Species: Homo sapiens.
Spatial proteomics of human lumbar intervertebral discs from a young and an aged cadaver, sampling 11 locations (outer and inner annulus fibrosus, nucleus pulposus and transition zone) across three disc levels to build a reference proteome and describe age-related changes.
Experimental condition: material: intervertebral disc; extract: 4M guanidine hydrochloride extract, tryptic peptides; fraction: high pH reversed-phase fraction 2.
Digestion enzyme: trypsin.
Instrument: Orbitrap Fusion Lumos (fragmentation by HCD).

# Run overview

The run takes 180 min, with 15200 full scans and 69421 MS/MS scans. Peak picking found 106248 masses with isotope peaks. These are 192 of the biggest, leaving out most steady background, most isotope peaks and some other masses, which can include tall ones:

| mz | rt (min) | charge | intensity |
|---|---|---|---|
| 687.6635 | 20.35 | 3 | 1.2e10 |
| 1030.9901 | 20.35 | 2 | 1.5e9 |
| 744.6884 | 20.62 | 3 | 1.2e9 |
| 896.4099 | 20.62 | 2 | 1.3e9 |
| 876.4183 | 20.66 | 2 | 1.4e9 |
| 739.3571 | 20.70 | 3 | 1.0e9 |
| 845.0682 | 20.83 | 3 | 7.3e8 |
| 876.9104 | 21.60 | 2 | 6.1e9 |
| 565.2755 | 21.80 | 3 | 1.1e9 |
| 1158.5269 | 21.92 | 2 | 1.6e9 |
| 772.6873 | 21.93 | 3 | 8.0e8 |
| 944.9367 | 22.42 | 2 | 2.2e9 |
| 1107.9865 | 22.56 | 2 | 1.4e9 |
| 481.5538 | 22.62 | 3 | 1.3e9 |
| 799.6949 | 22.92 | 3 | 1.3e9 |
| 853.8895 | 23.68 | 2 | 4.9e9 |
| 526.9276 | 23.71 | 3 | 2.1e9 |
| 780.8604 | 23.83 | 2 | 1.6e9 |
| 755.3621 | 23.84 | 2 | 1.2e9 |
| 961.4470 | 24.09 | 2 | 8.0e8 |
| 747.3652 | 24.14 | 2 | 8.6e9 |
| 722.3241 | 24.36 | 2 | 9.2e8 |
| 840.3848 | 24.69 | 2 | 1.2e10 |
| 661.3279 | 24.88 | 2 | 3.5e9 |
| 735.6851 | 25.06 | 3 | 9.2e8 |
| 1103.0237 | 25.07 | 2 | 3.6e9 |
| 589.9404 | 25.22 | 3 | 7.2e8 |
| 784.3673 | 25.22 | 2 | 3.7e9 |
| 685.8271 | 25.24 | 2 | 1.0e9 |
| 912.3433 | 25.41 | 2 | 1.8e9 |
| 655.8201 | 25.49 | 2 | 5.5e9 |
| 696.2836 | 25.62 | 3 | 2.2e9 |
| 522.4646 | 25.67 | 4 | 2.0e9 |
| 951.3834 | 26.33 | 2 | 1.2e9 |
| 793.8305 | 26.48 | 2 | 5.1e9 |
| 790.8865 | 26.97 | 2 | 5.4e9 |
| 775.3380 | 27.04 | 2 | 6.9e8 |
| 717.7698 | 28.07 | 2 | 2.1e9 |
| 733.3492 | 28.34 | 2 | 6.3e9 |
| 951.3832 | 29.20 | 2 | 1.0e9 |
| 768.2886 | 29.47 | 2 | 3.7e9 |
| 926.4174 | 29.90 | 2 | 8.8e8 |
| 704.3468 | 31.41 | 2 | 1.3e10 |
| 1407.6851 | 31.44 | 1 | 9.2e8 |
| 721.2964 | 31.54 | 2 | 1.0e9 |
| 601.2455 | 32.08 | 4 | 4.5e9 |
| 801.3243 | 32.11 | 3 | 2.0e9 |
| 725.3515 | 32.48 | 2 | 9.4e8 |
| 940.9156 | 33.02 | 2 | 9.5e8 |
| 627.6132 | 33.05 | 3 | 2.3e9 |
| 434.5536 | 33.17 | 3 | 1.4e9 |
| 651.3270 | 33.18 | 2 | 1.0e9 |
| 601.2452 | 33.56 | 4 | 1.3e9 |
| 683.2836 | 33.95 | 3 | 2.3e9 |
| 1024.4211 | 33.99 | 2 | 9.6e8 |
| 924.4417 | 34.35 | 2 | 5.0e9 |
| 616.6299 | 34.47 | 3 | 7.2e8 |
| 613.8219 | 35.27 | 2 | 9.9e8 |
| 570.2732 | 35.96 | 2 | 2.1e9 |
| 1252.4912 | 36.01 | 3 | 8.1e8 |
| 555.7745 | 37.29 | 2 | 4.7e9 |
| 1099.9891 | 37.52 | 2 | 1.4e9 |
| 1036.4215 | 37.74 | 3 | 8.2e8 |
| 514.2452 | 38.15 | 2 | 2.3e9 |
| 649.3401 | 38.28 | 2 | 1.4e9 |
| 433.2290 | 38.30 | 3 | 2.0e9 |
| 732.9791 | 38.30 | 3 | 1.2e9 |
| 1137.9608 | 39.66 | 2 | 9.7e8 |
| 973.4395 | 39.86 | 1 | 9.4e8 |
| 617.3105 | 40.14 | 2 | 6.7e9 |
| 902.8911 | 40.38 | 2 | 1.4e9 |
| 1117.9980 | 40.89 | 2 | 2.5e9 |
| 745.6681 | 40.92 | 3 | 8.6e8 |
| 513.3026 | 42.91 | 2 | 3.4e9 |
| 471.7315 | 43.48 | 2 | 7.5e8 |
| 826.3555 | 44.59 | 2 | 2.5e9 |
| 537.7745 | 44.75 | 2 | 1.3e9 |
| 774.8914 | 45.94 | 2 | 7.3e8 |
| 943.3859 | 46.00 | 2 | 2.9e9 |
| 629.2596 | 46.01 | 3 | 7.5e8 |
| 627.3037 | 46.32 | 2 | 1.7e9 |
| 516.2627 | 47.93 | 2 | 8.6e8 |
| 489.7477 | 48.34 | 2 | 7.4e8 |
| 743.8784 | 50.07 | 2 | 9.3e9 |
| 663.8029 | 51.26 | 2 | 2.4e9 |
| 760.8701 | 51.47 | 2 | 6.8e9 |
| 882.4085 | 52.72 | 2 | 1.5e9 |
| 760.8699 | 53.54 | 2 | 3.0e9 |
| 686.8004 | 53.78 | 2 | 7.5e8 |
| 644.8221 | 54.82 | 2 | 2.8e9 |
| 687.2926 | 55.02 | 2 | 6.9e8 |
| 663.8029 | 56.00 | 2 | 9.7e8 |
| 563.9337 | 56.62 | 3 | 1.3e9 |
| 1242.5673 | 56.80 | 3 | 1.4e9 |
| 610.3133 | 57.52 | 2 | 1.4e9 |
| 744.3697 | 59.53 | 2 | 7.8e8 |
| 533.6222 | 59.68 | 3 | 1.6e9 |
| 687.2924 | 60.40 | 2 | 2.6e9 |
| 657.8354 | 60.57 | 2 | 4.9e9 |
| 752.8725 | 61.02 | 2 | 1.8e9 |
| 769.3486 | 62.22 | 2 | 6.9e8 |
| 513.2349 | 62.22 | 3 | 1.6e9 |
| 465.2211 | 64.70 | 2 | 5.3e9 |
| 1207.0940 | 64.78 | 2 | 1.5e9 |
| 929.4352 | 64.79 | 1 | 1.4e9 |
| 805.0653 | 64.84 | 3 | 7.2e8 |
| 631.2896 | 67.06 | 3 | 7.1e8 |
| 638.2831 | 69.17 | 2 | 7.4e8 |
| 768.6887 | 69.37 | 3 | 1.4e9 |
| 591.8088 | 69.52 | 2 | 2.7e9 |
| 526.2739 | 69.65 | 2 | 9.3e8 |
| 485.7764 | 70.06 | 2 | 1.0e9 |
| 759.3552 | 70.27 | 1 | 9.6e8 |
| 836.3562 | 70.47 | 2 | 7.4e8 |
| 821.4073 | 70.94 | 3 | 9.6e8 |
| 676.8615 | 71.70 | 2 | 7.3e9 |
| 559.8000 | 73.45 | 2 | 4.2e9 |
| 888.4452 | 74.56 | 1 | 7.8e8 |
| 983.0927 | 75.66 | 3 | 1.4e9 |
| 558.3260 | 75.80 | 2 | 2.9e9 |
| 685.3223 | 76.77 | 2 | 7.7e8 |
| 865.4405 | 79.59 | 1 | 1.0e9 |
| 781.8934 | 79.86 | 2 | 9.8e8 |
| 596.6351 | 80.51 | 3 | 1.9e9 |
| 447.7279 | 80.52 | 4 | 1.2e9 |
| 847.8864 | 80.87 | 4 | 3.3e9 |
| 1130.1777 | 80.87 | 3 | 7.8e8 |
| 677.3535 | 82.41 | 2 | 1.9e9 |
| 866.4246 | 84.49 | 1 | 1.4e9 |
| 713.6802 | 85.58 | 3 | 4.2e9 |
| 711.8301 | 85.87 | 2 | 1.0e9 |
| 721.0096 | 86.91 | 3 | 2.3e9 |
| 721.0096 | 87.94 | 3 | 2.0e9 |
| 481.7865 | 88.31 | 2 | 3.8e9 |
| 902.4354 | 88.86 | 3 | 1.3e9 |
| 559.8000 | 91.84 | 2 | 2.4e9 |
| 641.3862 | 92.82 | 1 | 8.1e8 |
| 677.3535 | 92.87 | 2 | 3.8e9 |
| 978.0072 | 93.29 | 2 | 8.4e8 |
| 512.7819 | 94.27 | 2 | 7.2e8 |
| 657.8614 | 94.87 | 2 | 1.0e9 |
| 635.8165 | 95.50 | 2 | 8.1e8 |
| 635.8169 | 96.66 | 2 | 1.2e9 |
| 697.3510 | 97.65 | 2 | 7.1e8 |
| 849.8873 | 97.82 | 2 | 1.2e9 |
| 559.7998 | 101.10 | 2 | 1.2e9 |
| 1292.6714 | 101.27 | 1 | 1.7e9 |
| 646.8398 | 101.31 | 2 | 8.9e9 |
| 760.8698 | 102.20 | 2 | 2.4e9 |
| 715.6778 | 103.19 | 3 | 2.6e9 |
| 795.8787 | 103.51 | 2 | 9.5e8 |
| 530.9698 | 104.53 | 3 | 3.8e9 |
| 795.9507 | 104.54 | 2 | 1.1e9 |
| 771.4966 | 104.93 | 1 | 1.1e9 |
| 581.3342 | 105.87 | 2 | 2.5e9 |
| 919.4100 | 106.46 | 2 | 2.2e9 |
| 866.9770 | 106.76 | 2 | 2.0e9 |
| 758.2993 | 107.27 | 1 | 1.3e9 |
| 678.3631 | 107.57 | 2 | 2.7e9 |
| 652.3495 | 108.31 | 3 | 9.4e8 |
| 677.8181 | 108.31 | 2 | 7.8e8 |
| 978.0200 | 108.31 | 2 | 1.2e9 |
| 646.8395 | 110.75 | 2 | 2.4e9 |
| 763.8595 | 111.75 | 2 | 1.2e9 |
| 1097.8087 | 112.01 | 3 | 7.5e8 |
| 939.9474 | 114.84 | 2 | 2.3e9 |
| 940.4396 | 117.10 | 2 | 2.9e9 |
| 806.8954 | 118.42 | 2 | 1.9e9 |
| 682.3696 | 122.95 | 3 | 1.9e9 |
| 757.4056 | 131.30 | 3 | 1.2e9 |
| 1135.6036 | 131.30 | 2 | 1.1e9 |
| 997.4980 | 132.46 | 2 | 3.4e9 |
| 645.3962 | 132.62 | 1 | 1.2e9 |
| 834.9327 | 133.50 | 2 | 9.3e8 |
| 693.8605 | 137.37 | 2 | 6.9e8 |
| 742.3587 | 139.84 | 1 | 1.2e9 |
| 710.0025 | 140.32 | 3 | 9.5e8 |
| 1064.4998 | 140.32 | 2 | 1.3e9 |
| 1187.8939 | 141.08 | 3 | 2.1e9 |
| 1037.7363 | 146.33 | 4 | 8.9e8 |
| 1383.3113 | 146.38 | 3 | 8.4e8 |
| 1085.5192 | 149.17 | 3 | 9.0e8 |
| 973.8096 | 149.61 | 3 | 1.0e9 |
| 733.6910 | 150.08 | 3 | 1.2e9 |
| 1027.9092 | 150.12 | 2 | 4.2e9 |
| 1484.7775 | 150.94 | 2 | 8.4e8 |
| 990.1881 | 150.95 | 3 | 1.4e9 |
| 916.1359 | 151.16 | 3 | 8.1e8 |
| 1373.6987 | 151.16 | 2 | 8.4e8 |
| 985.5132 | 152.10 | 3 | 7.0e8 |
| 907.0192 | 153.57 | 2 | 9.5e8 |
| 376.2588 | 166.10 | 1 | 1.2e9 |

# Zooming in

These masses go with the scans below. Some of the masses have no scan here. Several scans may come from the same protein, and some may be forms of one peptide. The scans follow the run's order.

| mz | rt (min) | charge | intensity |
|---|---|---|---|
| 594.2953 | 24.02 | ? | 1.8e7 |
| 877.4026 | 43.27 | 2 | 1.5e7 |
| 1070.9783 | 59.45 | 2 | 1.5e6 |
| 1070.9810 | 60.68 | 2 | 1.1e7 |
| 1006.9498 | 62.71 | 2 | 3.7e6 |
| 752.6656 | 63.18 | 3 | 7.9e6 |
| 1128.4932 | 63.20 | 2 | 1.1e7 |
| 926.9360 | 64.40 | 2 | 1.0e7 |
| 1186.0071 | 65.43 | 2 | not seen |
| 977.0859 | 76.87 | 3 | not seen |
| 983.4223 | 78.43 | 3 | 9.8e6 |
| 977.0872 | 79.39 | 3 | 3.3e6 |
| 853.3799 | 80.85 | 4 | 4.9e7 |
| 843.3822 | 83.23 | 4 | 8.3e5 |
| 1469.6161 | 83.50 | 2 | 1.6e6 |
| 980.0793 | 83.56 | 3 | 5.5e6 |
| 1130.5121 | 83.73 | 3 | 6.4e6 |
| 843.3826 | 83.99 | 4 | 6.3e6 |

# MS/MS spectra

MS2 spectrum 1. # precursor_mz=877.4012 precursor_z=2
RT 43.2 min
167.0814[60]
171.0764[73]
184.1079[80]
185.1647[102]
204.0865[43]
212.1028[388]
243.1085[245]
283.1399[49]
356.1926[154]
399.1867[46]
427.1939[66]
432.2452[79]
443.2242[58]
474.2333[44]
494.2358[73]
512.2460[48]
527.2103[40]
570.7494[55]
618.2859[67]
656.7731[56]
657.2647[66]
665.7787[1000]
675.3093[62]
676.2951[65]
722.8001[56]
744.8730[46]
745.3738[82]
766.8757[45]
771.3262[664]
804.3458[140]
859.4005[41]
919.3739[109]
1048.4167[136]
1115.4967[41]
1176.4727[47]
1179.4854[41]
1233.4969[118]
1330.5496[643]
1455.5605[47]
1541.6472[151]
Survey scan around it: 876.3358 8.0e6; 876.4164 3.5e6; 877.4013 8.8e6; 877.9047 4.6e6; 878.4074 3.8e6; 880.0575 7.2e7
Matches:
1. LVPNPGQEDADRDGVGD (confidence 99%)
From: Cartilage oligomeric matrix protein (COMP, P49747)
Annotation: internal-PN-CO at 184.1079 | a2 at 185.1647 | internal-PN at 212.1028 | internal-PGQ at 283.1399 | internal-PNPGQ at 494.2358 | internal-PGQED at 527.2103 | y6 at 618.2859 | y13-H2O^2+ at 656.7731 | y13-NH3^2+ at 657.2647 | y13^2+ at 665.7787 | y14^2+ at 722.8001 | y15^2+ at 771.3262 | y8 at 804.3458 | y9 at 919.3739 | y10 at 1048.4167 | y11 at 1176.4727 | y12 at 1233.4969 | y13 at 1330.5496 | y15 at 1541.6472

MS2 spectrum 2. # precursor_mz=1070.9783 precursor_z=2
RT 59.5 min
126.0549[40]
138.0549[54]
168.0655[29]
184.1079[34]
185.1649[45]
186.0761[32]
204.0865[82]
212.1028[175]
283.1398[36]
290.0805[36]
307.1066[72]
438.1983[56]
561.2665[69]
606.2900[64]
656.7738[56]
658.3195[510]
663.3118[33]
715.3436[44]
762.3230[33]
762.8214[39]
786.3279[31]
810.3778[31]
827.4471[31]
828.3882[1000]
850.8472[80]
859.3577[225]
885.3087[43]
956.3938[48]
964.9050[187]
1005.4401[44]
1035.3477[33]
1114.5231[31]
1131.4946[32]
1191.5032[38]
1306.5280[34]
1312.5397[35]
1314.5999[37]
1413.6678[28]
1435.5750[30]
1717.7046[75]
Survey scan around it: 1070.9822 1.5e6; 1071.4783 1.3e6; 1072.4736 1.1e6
Against scan 1, this peptide measures about 387.15 Da heavier. Shifted by that mass: that scan's y6 to 1005.4401 (y9 here), y8 to 1191.5032 (y11 here), y9 to 1306.5280 (y12 here), y10 to 1435.5750 (y13 here), y13 to 1717.7046 (y16 here).
Matches:
1. LVPNPGQEDADRDGVGDVC(+57.02)Q (confidence 90%)
From: Cartilage oligomeric matrix protein (COMP, P49747)
Annotation: a2 at 185.1649 | internal-PGQ at 283.1398 | y2-NH3 at 290.0805 | y2 at 307.1066 | y16-NH3^2+ at 850.8472 | y16^2+ at 859.3577 | y18-NH3^2+ at 956.3938 | y18^2+ at 964.9050 | y9 at 1005.4401 | y11 at 1191.5032 | y12 at 1306.5280 | y13 at 1435.5750 | y16 at 1717.7046

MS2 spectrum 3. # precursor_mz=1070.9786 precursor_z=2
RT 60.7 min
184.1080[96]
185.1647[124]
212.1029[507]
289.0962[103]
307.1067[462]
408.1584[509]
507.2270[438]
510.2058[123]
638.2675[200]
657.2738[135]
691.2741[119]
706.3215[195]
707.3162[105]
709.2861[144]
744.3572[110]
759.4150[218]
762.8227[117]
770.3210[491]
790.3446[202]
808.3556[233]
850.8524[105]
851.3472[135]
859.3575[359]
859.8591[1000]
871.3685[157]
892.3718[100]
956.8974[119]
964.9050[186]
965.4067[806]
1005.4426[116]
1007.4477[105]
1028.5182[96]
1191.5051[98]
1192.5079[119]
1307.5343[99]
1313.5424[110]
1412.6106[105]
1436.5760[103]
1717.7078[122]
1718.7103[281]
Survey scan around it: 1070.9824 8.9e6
Same precursor as scan 2. Shared peaks include that scan's y2, y9, y11, y16, y16^2+ and y18^2+.
Matches:
1. LVPNPGQEDADRDGVGDVC(+57.02)Q (confidence 90%)
From: Cartilage oligomeric matrix protein (COMP, P49747)
Annotation: a2 at 185.1647 | y2-H2O at 289.0962 | y2 at 307.1067 | y13-H2O^2+ at 709.2861 | y16-NH3^2+ at 850.8524 | y16-NH3^2+ isotope at 851.3472 | y16^2+ at 859.3575 | y18^2+ at 964.9050 | y9 at 1005.4426 | y11 at 1191.5051 | y11 isotope at 1192.5079 | y16 at 1717.7078

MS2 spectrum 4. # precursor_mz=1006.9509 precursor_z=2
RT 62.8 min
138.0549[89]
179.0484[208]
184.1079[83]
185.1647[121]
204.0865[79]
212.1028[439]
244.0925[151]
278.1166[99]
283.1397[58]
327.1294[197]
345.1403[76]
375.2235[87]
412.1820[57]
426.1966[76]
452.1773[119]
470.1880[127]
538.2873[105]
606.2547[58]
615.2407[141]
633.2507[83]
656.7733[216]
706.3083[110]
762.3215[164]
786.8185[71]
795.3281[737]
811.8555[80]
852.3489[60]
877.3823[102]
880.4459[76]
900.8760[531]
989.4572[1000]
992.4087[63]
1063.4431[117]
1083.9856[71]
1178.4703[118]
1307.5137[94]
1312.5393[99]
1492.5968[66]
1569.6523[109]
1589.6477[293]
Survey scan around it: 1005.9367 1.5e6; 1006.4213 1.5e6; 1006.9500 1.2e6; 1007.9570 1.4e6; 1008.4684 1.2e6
Against scan 2, this peptide measures about 128.05 Da lighter. Moved by the same mass: scan 2's y2 to 179.0484 (y1 here), y9 to 877.3823 (y8 here), y11 to 1063.4431 (y10 here), y12 to 1178.4703 (y11 here), y13 to 1307.5137 (y12 here).
Matches:
1. LVPNPGQEDADRDGVGDVC(+57.02) (confidence 99%)
From: Cartilage oligomeric matrix protein (COMP, P49747)
Annotation: y1 at 179.0484 | internal-PN-CO at 184.1079 | a2 at 185.1647 | internal-PN at 212.1028 | y2 at 278.1166 | internal-PGQ at 283.1397 | internal-PGQE at 412.1820 | y6 at 606.2547 | y15-NH3^2+ at 786.8185 | y15^2+ at 795.3281 | y16^2+ at 852.3489 | y8 at 877.3823 | y17^2+ at 900.8760 | y9 at 992.4087 | y10 at 1063.4431 | y11 at 1178.4703 | y12 at 1307.5137 | y14 at 1492.5968 | y15 at 1589.6477

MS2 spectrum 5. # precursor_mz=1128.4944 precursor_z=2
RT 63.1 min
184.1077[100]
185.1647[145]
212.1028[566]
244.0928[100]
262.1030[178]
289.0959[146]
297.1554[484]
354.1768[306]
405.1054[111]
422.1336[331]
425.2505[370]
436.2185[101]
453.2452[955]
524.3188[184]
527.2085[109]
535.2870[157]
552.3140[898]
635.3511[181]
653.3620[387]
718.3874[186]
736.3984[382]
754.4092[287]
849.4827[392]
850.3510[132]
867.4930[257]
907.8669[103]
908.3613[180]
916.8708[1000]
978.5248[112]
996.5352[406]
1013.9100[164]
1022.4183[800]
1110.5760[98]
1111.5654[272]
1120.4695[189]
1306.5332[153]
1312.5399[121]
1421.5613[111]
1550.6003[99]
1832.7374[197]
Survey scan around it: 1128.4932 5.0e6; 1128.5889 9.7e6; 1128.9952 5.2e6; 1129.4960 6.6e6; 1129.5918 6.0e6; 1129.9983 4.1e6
Against scan 3, this peptide measures about 115.03 Da heavier. Shifted by that mass, divided by the ion's charge: scan 3's y2 to 422.1336 (y3 here), y9 to 1120.4695 (y10 here), y11 to 1306.5332 (y12 here), y16 to 1832.7374 (y17 here), y16^2+ to 916.8708 (y17^2+ here).
Matches:
1. LVPNPGQEDADRDGVGDVC(+57.02)QD (confidence 90%)
From: Cartilage oligomeric matrix protein (COMP, P49747)
Annotation: a2 at 185.1647 | y2-H2O at 244.0928 | y2 at 262.1030 | y3-NH3 at 405.1054 | y3 at 422.1336 | internal-PGQED at 527.2085 | y17-H2O^2+ at 907.8669 | y17-NH3^2+ at 908.3613 | y17^2+ at 916.8708 | y19-NH3^2+ at 1013.9100 | y19^2+ at 1022.4183 | y10 at 1120.4695 | y12 at 1306.5332 | y13 at 1421.5613 | y14 at 1550.6003 | y17 at 1832.7374

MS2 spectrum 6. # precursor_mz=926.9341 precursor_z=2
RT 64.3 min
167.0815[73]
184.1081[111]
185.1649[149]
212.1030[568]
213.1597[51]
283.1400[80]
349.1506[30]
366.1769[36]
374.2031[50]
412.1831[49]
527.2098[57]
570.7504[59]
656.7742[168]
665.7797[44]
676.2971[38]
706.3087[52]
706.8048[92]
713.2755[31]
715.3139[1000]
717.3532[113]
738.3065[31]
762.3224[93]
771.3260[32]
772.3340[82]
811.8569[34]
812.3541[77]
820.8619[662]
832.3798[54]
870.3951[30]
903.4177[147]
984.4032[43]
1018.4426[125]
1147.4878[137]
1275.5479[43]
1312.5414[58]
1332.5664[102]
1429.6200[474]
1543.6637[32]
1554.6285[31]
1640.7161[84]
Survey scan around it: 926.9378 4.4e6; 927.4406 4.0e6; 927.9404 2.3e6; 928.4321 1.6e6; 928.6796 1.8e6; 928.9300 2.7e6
Compared with scan 1, this peptide measures about 99.07 Da heavier. Shifted by that mass: scan 1's y6 to 717.3532 (y7 here), y8 to 903.4177 (y9 here), y9 to 1018.4426 (y10 here), y10 to 1147.4878 (y11 here), y11 to 1275.5479 (y12 here).
Matches:
1. LVPNPGQEDADRDGVGDV (confidence 99%)
From: Cartilage oligomeric matrix protein (COMP, P49747)
Annotation: internal-PN-CO at 184.1081 | a2 at 185.1649 | internal-PN at 212.1030 | b2 at 213.1597 | internal-PGQ at 283.1400 | internal-PNPG at 366.1769 | internal-PGQE at 412.1831 | internal-PGQED at 527.2098 | y14-H2O^2+ at 706.3087 | y14-NH3^2+ at 706.8048 | y14^2+ at 715.3139 | y7 at 717.3532 | y15^2+ at 772.3340 | y16-H2O^2+ at 811.8569 | y16-NH3^2+ at 812.3541 | y16^2+ at 820.8619 | y8 at 832.3798 | y17^2+ at 870.3951 | y9 at 903.4177 | y10 at 1018.4426 | y11 at 1147.4878 | y12 at 1275.5479 | y13 at 1332.5664 | y14 at 1429.6200 | y15 at 1543.6637 | y16 at 1640.7161

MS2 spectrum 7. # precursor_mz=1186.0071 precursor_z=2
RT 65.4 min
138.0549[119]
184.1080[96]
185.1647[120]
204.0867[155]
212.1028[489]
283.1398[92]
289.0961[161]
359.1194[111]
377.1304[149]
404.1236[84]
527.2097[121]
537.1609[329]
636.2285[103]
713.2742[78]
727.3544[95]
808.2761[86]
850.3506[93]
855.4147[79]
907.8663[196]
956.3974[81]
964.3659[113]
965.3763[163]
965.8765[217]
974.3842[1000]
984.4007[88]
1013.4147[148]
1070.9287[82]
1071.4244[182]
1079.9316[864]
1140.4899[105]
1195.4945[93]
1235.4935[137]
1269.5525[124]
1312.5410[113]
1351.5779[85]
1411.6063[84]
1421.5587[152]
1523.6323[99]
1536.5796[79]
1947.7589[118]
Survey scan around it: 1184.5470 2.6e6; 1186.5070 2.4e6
Compared with scan 5, the neutral mass is about 115.03 Da heavier. Moved by the same mass: scan 5's y2 to 377.1304 (y3 here), y3 to 537.1609 (y4 here), y10 to 1235.4935 (y11 here), y12 to 1421.5587 (y13 here), y13 to 1536.5796 (y14 here).
Matches:
1. LVPNPGQEDADRDGVGDVC(+57.02)QDD (confidence 90%)
From: Cartilage oligomeric matrix protein (COMP, P49747)
Annotation: internal-PN-CO at 184.1080 | a2 at 185.1647 | internal-PN at 212.1028 | internal-PGQ at 283.1398 | internal-C(+57.02)Q at 289.0961 | y3-H2O at 359.1194 | y3 at 377.1304 | internal-C(+57.02)QD at 404.1236 | internal-PGQED at 527.2097 | y4 at 537.1609 | y5 at 636.2285 | y7 at 808.2761 | y9 at 964.3659 | y18-H2O^2+ at 965.3763 | y18-NH3^2+ at 965.8765 | y18^2+ at 974.3842 | y20-H2O^2+ at 1070.9287 | y20-NH3^2+ at 1071.4244 | y20^2+ at 1079.9316 | y11 at 1235.4935 | y13 at 1421.5587 | y14 at 1536.5796 | y18 at 1947.7589

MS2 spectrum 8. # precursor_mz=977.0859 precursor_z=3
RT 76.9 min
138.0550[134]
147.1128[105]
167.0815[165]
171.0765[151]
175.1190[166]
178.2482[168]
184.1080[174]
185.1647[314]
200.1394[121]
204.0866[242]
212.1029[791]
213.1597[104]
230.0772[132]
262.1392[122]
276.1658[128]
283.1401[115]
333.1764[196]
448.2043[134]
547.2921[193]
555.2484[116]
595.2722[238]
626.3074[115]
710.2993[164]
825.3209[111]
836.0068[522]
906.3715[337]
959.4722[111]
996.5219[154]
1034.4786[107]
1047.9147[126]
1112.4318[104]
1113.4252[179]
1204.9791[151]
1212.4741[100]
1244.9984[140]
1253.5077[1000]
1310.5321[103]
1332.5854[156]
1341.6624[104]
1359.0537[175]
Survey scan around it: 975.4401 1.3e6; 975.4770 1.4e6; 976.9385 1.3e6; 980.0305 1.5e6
Matches:
1. LVPNPGQEDAD(-18.01)RDGVGDVC(+57.02)QDDFDADK (confidence 30%)
2. LVPNPGQED(-18.01)ADRDGVGDVC(+57.02)QDDFDADK (confidence 30%)
3. LVPNPGQEDADRD(-18.01)GVGDVC(+57.02)QDDFDADK (confidence 10%)
4. LVPNPGQEDADRDGVGD(-18.01)VC(+57.02)QDDFDADK (confidence 10%)
From: Cartilage oligomeric matrix protein (COMP, P49747)
Annotation for the leading candidate: y1 at 147.1128 | internal-PN-CO at 184.1080 | a2 at 185.1647 | internal-PN at 212.1029 | b2 at 213.1597 | y2 at 262.1392 | internal-PGQ at 283.1401 | y3 at 333.1764 | y4 at 448.2043 | y5 at 595.2722 | y6 at 710.2993 | y7 at 825.3209 | y16^2+ at 906.3715 | y19^2+ at 1047.9147 | y20^2+ at 1112.4318 | y9 at 1113.4252 | y22^2+ at 1204.9791 | y10 at 1212.4741 | y23-NH3^2+ at 1244.9984 | y23^2+ at 1253.5077 | y24^2+ at 1310.5321 | y25^2+ at 1359.0537

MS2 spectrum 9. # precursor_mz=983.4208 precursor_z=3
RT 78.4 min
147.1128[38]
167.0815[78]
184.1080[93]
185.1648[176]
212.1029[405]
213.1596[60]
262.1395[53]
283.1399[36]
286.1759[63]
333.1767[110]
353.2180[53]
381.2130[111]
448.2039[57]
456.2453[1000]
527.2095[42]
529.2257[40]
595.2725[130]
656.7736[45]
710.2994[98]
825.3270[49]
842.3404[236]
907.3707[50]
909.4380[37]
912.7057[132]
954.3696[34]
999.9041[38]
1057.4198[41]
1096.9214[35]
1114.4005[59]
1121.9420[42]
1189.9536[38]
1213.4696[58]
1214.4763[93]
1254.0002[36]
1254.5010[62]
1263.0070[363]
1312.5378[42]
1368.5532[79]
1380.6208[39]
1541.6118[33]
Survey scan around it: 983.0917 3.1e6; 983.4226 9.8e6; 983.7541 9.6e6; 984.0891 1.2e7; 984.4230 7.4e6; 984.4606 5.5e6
Relative to scan 7, this peptide measures about 577.24 Da heavier. Shifted by that mass, divided by the ion's charge: scan 7's y3 to 954.3696 (y8 here), y4 to 1114.4005 (y9 here), y5 to 1213.4696 (y10 here), y9 to 1541.6118 (y14 here), y18^2+ to 1263.0070 (y23^2+ here).
Matches:
1. LVPNPGQEDADRDGVGDVC(+57.02)Q(+0.98)DDFDADK (confidence 99%)
From: Cartilage oligomeric matrix protein (COMP, P49747)
Annotation: y1 at 147.1128 | a2 at 185.1648 | b2 at 213.1596 | y2 at 262.1395 | internal-PGQ at 283.1399 | y3 at 333.1767 | y4 at 448.2039 | internal-PGQED at 527.2095 | y5 at 595.2725 | y6 at 710.2994 | y7 at 825.3270 | y25^3+ at 912.7057 | y8 at 954.3696 | y18^2+ at 999.9041 | y19^2+ at 1057.4198 | y9 at 1114.4005 | y20^2+ at 1121.9420 | y10 at 1213.4696 | y22^2+ at 1214.4763 | y23-H2O^2+ at 1254.0002 | y23-NH3^2+ at 1254.5010 | y23^2+ at 1263.0070 | y25^2+ at 1368.5532 | y14 at 1541.6118

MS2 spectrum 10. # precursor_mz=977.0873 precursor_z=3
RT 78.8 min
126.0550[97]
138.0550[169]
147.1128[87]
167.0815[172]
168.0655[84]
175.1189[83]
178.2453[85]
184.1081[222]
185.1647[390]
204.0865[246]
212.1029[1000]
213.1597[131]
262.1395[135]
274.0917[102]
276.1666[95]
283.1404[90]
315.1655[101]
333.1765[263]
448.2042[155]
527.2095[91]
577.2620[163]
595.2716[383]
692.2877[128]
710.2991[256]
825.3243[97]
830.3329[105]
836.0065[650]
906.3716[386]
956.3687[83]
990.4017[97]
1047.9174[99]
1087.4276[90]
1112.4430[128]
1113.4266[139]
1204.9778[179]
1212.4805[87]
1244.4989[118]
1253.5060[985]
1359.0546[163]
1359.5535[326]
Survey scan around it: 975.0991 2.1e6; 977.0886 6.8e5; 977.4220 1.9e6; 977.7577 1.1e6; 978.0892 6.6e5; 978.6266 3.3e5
Matches:
1. LVPNPGQEDAD(-18.01)RDGVGDVC(+57.02)QDDFDADK (confidence 40%)
2. LVPNPGQEDADRD(-18.01)GVGDVC(+57.02)QDDFDADK (confidence 25%)
3. LVPNPGQEDADRDGVGD(-18.01)VC(+57.02)QDDFDADK (confidence 20%)
From: Cartilage oligomeric matrix protein (COMP, P49747), if the peptide is right
Annotation for the leading candidate: y1 at 147.1128 | internal-PN-CO at 184.1081 | a2 at 185.1647 | internal-PN at 212.1029 | b2 at 213.1597 | y2 at 262.1395 | internal-PGQ at 283.1404 | y3-H2O at 315.1655 | y3 at 333.1765 | y4 at 448.2042 | internal-PGQED at 527.2095 | y5-H2O at 577.2620 | y5 at 595.2716 | y6-H2O at 692.2877 | y6 at 710.2991 | y7 at 825.3243 | y16^2+ at 906.3716 | y18^2+ at 990.4017 | y19^2+ at 1047.9174 | y20^2+ at 1112.4430 | y22^2+ at 1204.9778 | y10 at 1212.4805 | y23-H2O^2+ at 1244.4989 | y23^2+ at 1253.5060 | y25^2+ at 1359.0546 | y25^2+ isotope at 1359.5535

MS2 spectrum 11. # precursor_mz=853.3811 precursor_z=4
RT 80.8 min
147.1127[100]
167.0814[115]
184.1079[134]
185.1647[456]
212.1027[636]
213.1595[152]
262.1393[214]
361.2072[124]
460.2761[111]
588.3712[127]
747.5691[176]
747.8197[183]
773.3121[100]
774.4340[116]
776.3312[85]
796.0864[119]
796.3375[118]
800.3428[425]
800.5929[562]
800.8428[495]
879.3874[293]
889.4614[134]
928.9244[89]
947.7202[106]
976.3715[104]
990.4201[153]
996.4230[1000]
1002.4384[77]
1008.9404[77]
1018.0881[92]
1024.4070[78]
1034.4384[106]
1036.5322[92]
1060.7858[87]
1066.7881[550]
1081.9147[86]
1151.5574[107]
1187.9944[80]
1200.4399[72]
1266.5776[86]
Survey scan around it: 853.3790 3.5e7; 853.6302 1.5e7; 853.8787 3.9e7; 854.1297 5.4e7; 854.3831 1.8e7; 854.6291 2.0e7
Compared with scan 9, the neutral mass is about 462.25 Da heavier. The peaks in common include scan 9's b2, y1 and y2. Shifted by that mass, divided by the ion's charge: scan 9's y25^3+ to 1066.7881 (y29^3+ here).
Matches:
1. LVPNPGQEDADRDGVGDVC(+57.02)QDDFDADKVVDK, carrying a sodium ion in place of a proton (+21.982 Da) at an undetermined site (confidence 90%)
From: Cartilage oligomeric matrix protein (COMP, P49747)
Annotation: y1 at 147.1127 | internal-PN-CO at 184.1079 | a2 at 185.1647 | internal-PN at 212.1027 | b2 at 213.1595 | y2 at 262.1393 | y3 at 361.2072 | y4 at 460.2761 | y5 at 588.3712 | y7 at 774.4340 | y29^4+ at 800.3428 | y29^4+ isotope at 800.5929 | y29^4+ 2nd isotope at 800.8428 | b17^2+ at 879.3874 | y8 at 889.4614 | b18^2+ at 928.9244 | y27^3+ at 996.4230 | y18^2+ at 1002.4384 | b19^2+ at 1008.9404 | y28^3+ at 1034.4384 | y9 at 1036.5322 | y29^3+ at 1066.7881 | y10 at 1151.5574 | b22^2+ at 1187.9944 | y11 at 1266.5776

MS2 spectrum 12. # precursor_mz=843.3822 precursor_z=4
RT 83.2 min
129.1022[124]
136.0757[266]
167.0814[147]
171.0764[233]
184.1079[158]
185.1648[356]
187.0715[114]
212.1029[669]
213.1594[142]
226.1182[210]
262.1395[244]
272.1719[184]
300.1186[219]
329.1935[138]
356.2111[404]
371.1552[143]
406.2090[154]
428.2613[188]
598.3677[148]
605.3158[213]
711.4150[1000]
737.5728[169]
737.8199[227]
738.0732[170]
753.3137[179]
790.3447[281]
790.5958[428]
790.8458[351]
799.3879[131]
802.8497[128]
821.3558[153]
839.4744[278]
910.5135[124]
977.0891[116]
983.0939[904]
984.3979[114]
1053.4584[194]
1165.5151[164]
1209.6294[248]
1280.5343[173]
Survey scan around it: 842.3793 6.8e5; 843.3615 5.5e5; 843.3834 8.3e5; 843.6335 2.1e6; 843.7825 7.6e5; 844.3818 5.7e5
Matches: unassigned

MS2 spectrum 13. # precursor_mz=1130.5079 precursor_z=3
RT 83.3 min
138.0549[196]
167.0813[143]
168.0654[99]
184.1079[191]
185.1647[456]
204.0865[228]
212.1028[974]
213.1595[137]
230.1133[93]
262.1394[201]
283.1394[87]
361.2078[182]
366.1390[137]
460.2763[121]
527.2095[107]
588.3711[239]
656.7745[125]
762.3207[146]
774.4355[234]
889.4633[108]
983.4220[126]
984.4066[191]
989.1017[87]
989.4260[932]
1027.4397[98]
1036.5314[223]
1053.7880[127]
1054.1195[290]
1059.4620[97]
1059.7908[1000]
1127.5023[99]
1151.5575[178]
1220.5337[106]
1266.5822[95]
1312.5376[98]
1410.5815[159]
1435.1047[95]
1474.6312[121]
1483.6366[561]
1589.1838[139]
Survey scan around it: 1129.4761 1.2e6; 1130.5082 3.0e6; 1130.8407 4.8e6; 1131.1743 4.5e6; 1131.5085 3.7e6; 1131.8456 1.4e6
Relative to scan 9, this peptide measures about 441.26 Da heavier. Recurring here: scan 9's b2 and y2. Moved by the same mass: scan 9's y1 to 588.3711 (y5 here), y3 to 774.4355 (y7 here), y4 to 889.4633 (y8 here), y5 to 1036.5314 (y9 here), y6 to 1151.5575 (y10 here).
Matches:
1. LVPNPGQEDADRDGVGDVC(+57.02)Q(+0.98)DDFDADKVVDK (confidence 75%)
From: Cartilage oligomeric matrix protein (COMP, P49747), if the peptide is right
Annotation: internal-PN-CO at 184.1079 | a2 at 185.1647 | internal-PN at 212.1028 | b2 at 213.1595 | y2 at 262.1394 | internal-PGQ at 283.1394 | y3 at 361.2078 | y4 at 460.2763 | internal-PGQED at 527.2095 | y5 at 588.3711 | y7 at 774.4355 | y8 at 889.4633 | y18-NH3^2+ at 983.4220 | b19-NH3^2+ at 989.4260 | y28^3+ at 1027.4397 | y9 at 1036.5314 | y29^3+ at 1059.7908 | y20^2+ at 1127.5023 | y10 at 1151.5575 | y22^2+ at 1220.5337 | y11 at 1266.5822 | y26^2+ at 1435.1047 | y27-H2O^2+ at 1474.6312 | y27^2+ at 1483.6366 | y29^2+ at 1589.1838

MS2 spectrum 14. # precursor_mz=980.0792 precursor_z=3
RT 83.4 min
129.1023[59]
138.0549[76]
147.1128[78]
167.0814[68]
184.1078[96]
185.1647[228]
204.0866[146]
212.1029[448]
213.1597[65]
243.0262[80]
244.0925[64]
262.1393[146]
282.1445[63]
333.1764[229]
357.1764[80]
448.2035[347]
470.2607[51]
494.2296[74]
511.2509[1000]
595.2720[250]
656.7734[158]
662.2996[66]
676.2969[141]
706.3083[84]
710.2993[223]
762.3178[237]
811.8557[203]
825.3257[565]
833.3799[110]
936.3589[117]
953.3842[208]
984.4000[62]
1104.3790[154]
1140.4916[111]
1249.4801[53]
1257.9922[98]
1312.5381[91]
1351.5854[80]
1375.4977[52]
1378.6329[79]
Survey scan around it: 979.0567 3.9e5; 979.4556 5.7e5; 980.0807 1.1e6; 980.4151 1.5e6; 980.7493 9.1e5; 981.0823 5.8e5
Matches:
1. LVPNPGQEDADRDGVGDVC(+47.98)QDDFDADK (confidence 40%)
From: Cartilage oligomeric matrix protein (COMP, P49747), if the peptide is right
Annotation: y1-H2O at 129.1023 | y1 at 147.1128 | internal-PN-CO at 184.1078 | a2 at 185.1647 | internal-PN at 212.1029 | b2 at 213.1597 | internal-QD at 244.0925 | y2 at 262.1393 | y3 at 333.1764 | y4 at 448.2035 | y5 at 595.2720 | y6 at 710.2993 | y7 at 825.3257 | y8-NH3 at 936.3589 | y8 at 953.3842 | y9 at 1104.3790 | y23-NH3^2+ at 1249.4801 | y23^2+ at 1257.9922 | y12 at 1375.4977

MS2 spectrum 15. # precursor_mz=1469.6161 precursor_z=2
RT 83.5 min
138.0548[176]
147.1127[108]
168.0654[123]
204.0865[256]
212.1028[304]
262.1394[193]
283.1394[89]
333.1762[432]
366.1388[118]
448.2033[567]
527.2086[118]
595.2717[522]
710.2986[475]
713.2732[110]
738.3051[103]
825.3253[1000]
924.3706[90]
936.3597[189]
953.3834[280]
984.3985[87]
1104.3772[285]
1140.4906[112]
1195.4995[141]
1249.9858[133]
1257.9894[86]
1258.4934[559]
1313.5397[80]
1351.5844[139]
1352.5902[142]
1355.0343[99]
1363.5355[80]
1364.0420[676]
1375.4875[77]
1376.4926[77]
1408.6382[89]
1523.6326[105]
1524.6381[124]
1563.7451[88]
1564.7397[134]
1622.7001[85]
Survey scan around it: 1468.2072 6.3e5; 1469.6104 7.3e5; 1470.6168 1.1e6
Matches:
1. LVPNPGQEDADRDGVGDVC(+47.98)QDDFDADK (confidence 40%)
From: Cartilage oligomeric matrix protein (COMP, P49747), if the peptide is right
Annotation: y1 at 147.1127 | internal-PN at 212.1028 | y2 at 262.1394 | internal-PGQ at 283.1394 | y3 at 333.1762 | y4 at 448.2033 | internal-PGQED at 527.2086 | y5 at 595.2717 | y6 at 710.2986 | y7 at 825.3253 | y8-NH3 at 936.3597 | y8 at 953.3834 | y9 at 1104.3772 | y23^2+ at 1257.9894 | y25-NH3^2+ at 1355.0343 | y25^2+ at 1363.5355 | y12 at 1375.4875 | y12 isotope at 1376.4926 | b15 at 1563.7451 | b15 isotope at 1564.7397

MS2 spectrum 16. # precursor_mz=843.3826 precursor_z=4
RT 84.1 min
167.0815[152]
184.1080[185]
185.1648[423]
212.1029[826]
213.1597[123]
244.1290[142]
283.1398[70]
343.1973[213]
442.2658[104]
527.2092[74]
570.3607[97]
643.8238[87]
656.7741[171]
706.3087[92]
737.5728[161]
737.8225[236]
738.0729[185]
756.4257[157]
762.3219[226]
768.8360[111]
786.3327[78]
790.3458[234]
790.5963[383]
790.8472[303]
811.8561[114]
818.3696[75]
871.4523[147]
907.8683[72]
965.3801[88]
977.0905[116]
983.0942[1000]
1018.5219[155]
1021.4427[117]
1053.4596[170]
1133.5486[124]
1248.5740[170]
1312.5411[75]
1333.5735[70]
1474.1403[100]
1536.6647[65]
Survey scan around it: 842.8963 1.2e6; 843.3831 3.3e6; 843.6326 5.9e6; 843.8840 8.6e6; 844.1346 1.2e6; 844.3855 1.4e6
Matches:
1. LVPNPGQEDADRDGVGDVC(+57.02)QDDFDADKVVD(-18.01)K (confidence 40%)
From: Cartilage oligomeric matrix protein (COMP, P49747), if the peptide is right
Annotation: internal-PN-CO at 184.1080 | a2 at 185.1648 | internal-PN at 212.1029 | b2 at 213.1597 | y2 at 244.1290 | internal-PGQ at 283.1398 | y3 at 343.1973 | y4 at 442.2658 | internal-PGQED at 527.2092 | y5 at 570.3607 | y7 at 756.4257 | y13^2+ at 768.8360 | y29^4+ at 790.3458 | y29^4+ isotope at 790.5963 | y29^4+ 2nd isotope at 790.8472 | y14^2+ at 818.3696 | y8 at 871.4523 | b27^3+ at 977.0905 | y27^3+ at 983.0942 | y9 at 1018.5219 | y29^3+ at 1053.4596 | y10 at 1133.5486 | y11 at 1248.5740 | y27^2+ at 1474.1403 | y13 at 1536.6647

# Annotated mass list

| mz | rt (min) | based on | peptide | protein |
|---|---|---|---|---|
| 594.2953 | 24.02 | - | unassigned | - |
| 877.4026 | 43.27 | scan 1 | LVPNPGQEDADRDGVGD | COMP |
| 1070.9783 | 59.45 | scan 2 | LVPNPGQEDADRDGVGDVC(+57.02)Q | COMP |
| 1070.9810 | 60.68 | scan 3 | LVPNPGQEDADRDGVGDVC(+57.02)Q | COMP |
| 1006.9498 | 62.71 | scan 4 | LVPNPGQEDADRDGVGDVC(+57.02) | COMP |
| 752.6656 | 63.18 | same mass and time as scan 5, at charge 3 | LVPNPGQEDADRDGVGDVC(+57.02)QD | COMP |
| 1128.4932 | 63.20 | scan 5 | LVPNPGQEDADRDGVGDVC(+57.02)QD | COMP |
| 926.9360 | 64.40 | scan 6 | LVPNPGQEDADRDGVGDV | COMP |
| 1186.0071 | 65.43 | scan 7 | LVPNPGQEDADRDGVGDVC(+57.02)QDD | COMP |
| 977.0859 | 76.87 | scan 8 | LVPNPGQEDAD(-18.01)RDGVGDVC(+57.02)QDDFDADK (site uncertain) | COMP |
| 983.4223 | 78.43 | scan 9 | LVPNPGQEDADRDGVGDVC(+57.02)Q(+0.98)DDFDADK | COMP |
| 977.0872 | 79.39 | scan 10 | LVPNPGQEDAD(-18.01)RDGVGDVC(+57.02)QDDFDADK (only a guess) | COMP, if the peptide is right |
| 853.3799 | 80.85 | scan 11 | LVPNPGQEDADRDGVGDVC(+57.02)QDDFDADKVVDK, carrying a sodium ion in place of a proton (+21.982 Da) at an undetermined site | COMP |
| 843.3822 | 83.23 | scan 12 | unassigned | - |
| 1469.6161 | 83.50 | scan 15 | LVPNPGQEDADRDGVGDVC(+47.98)QDDFDADK (only a guess) | COMP, if the peptide is right |
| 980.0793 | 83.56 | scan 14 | LVPNPGQEDADRDGVGDVC(+47.98)QDDFDADK (only a guess) | COMP, if the peptide is right |
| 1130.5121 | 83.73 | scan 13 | LVPNPGQEDADRDGVGDVC(+57.02)Q(+0.98)DDFDADKVVDK (uncertain) | COMP, if the peptide is right |
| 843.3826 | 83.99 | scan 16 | LVPNPGQEDADRDGVGDVC(+57.02)QDDFDADKVVD(-18.01)K (only a guess) | COMP, if the peptide is right |

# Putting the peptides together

- Scans 1, 2, 3, 4, 5, 6, 7, 8, 9 and 11: 8 peptides of Cartilage oligomeric matrix protein (COMP, P49747). These scans cover residues 486-516 of its 757 residues. Scans 10, 13, 14, 15 and 16 may belong here too.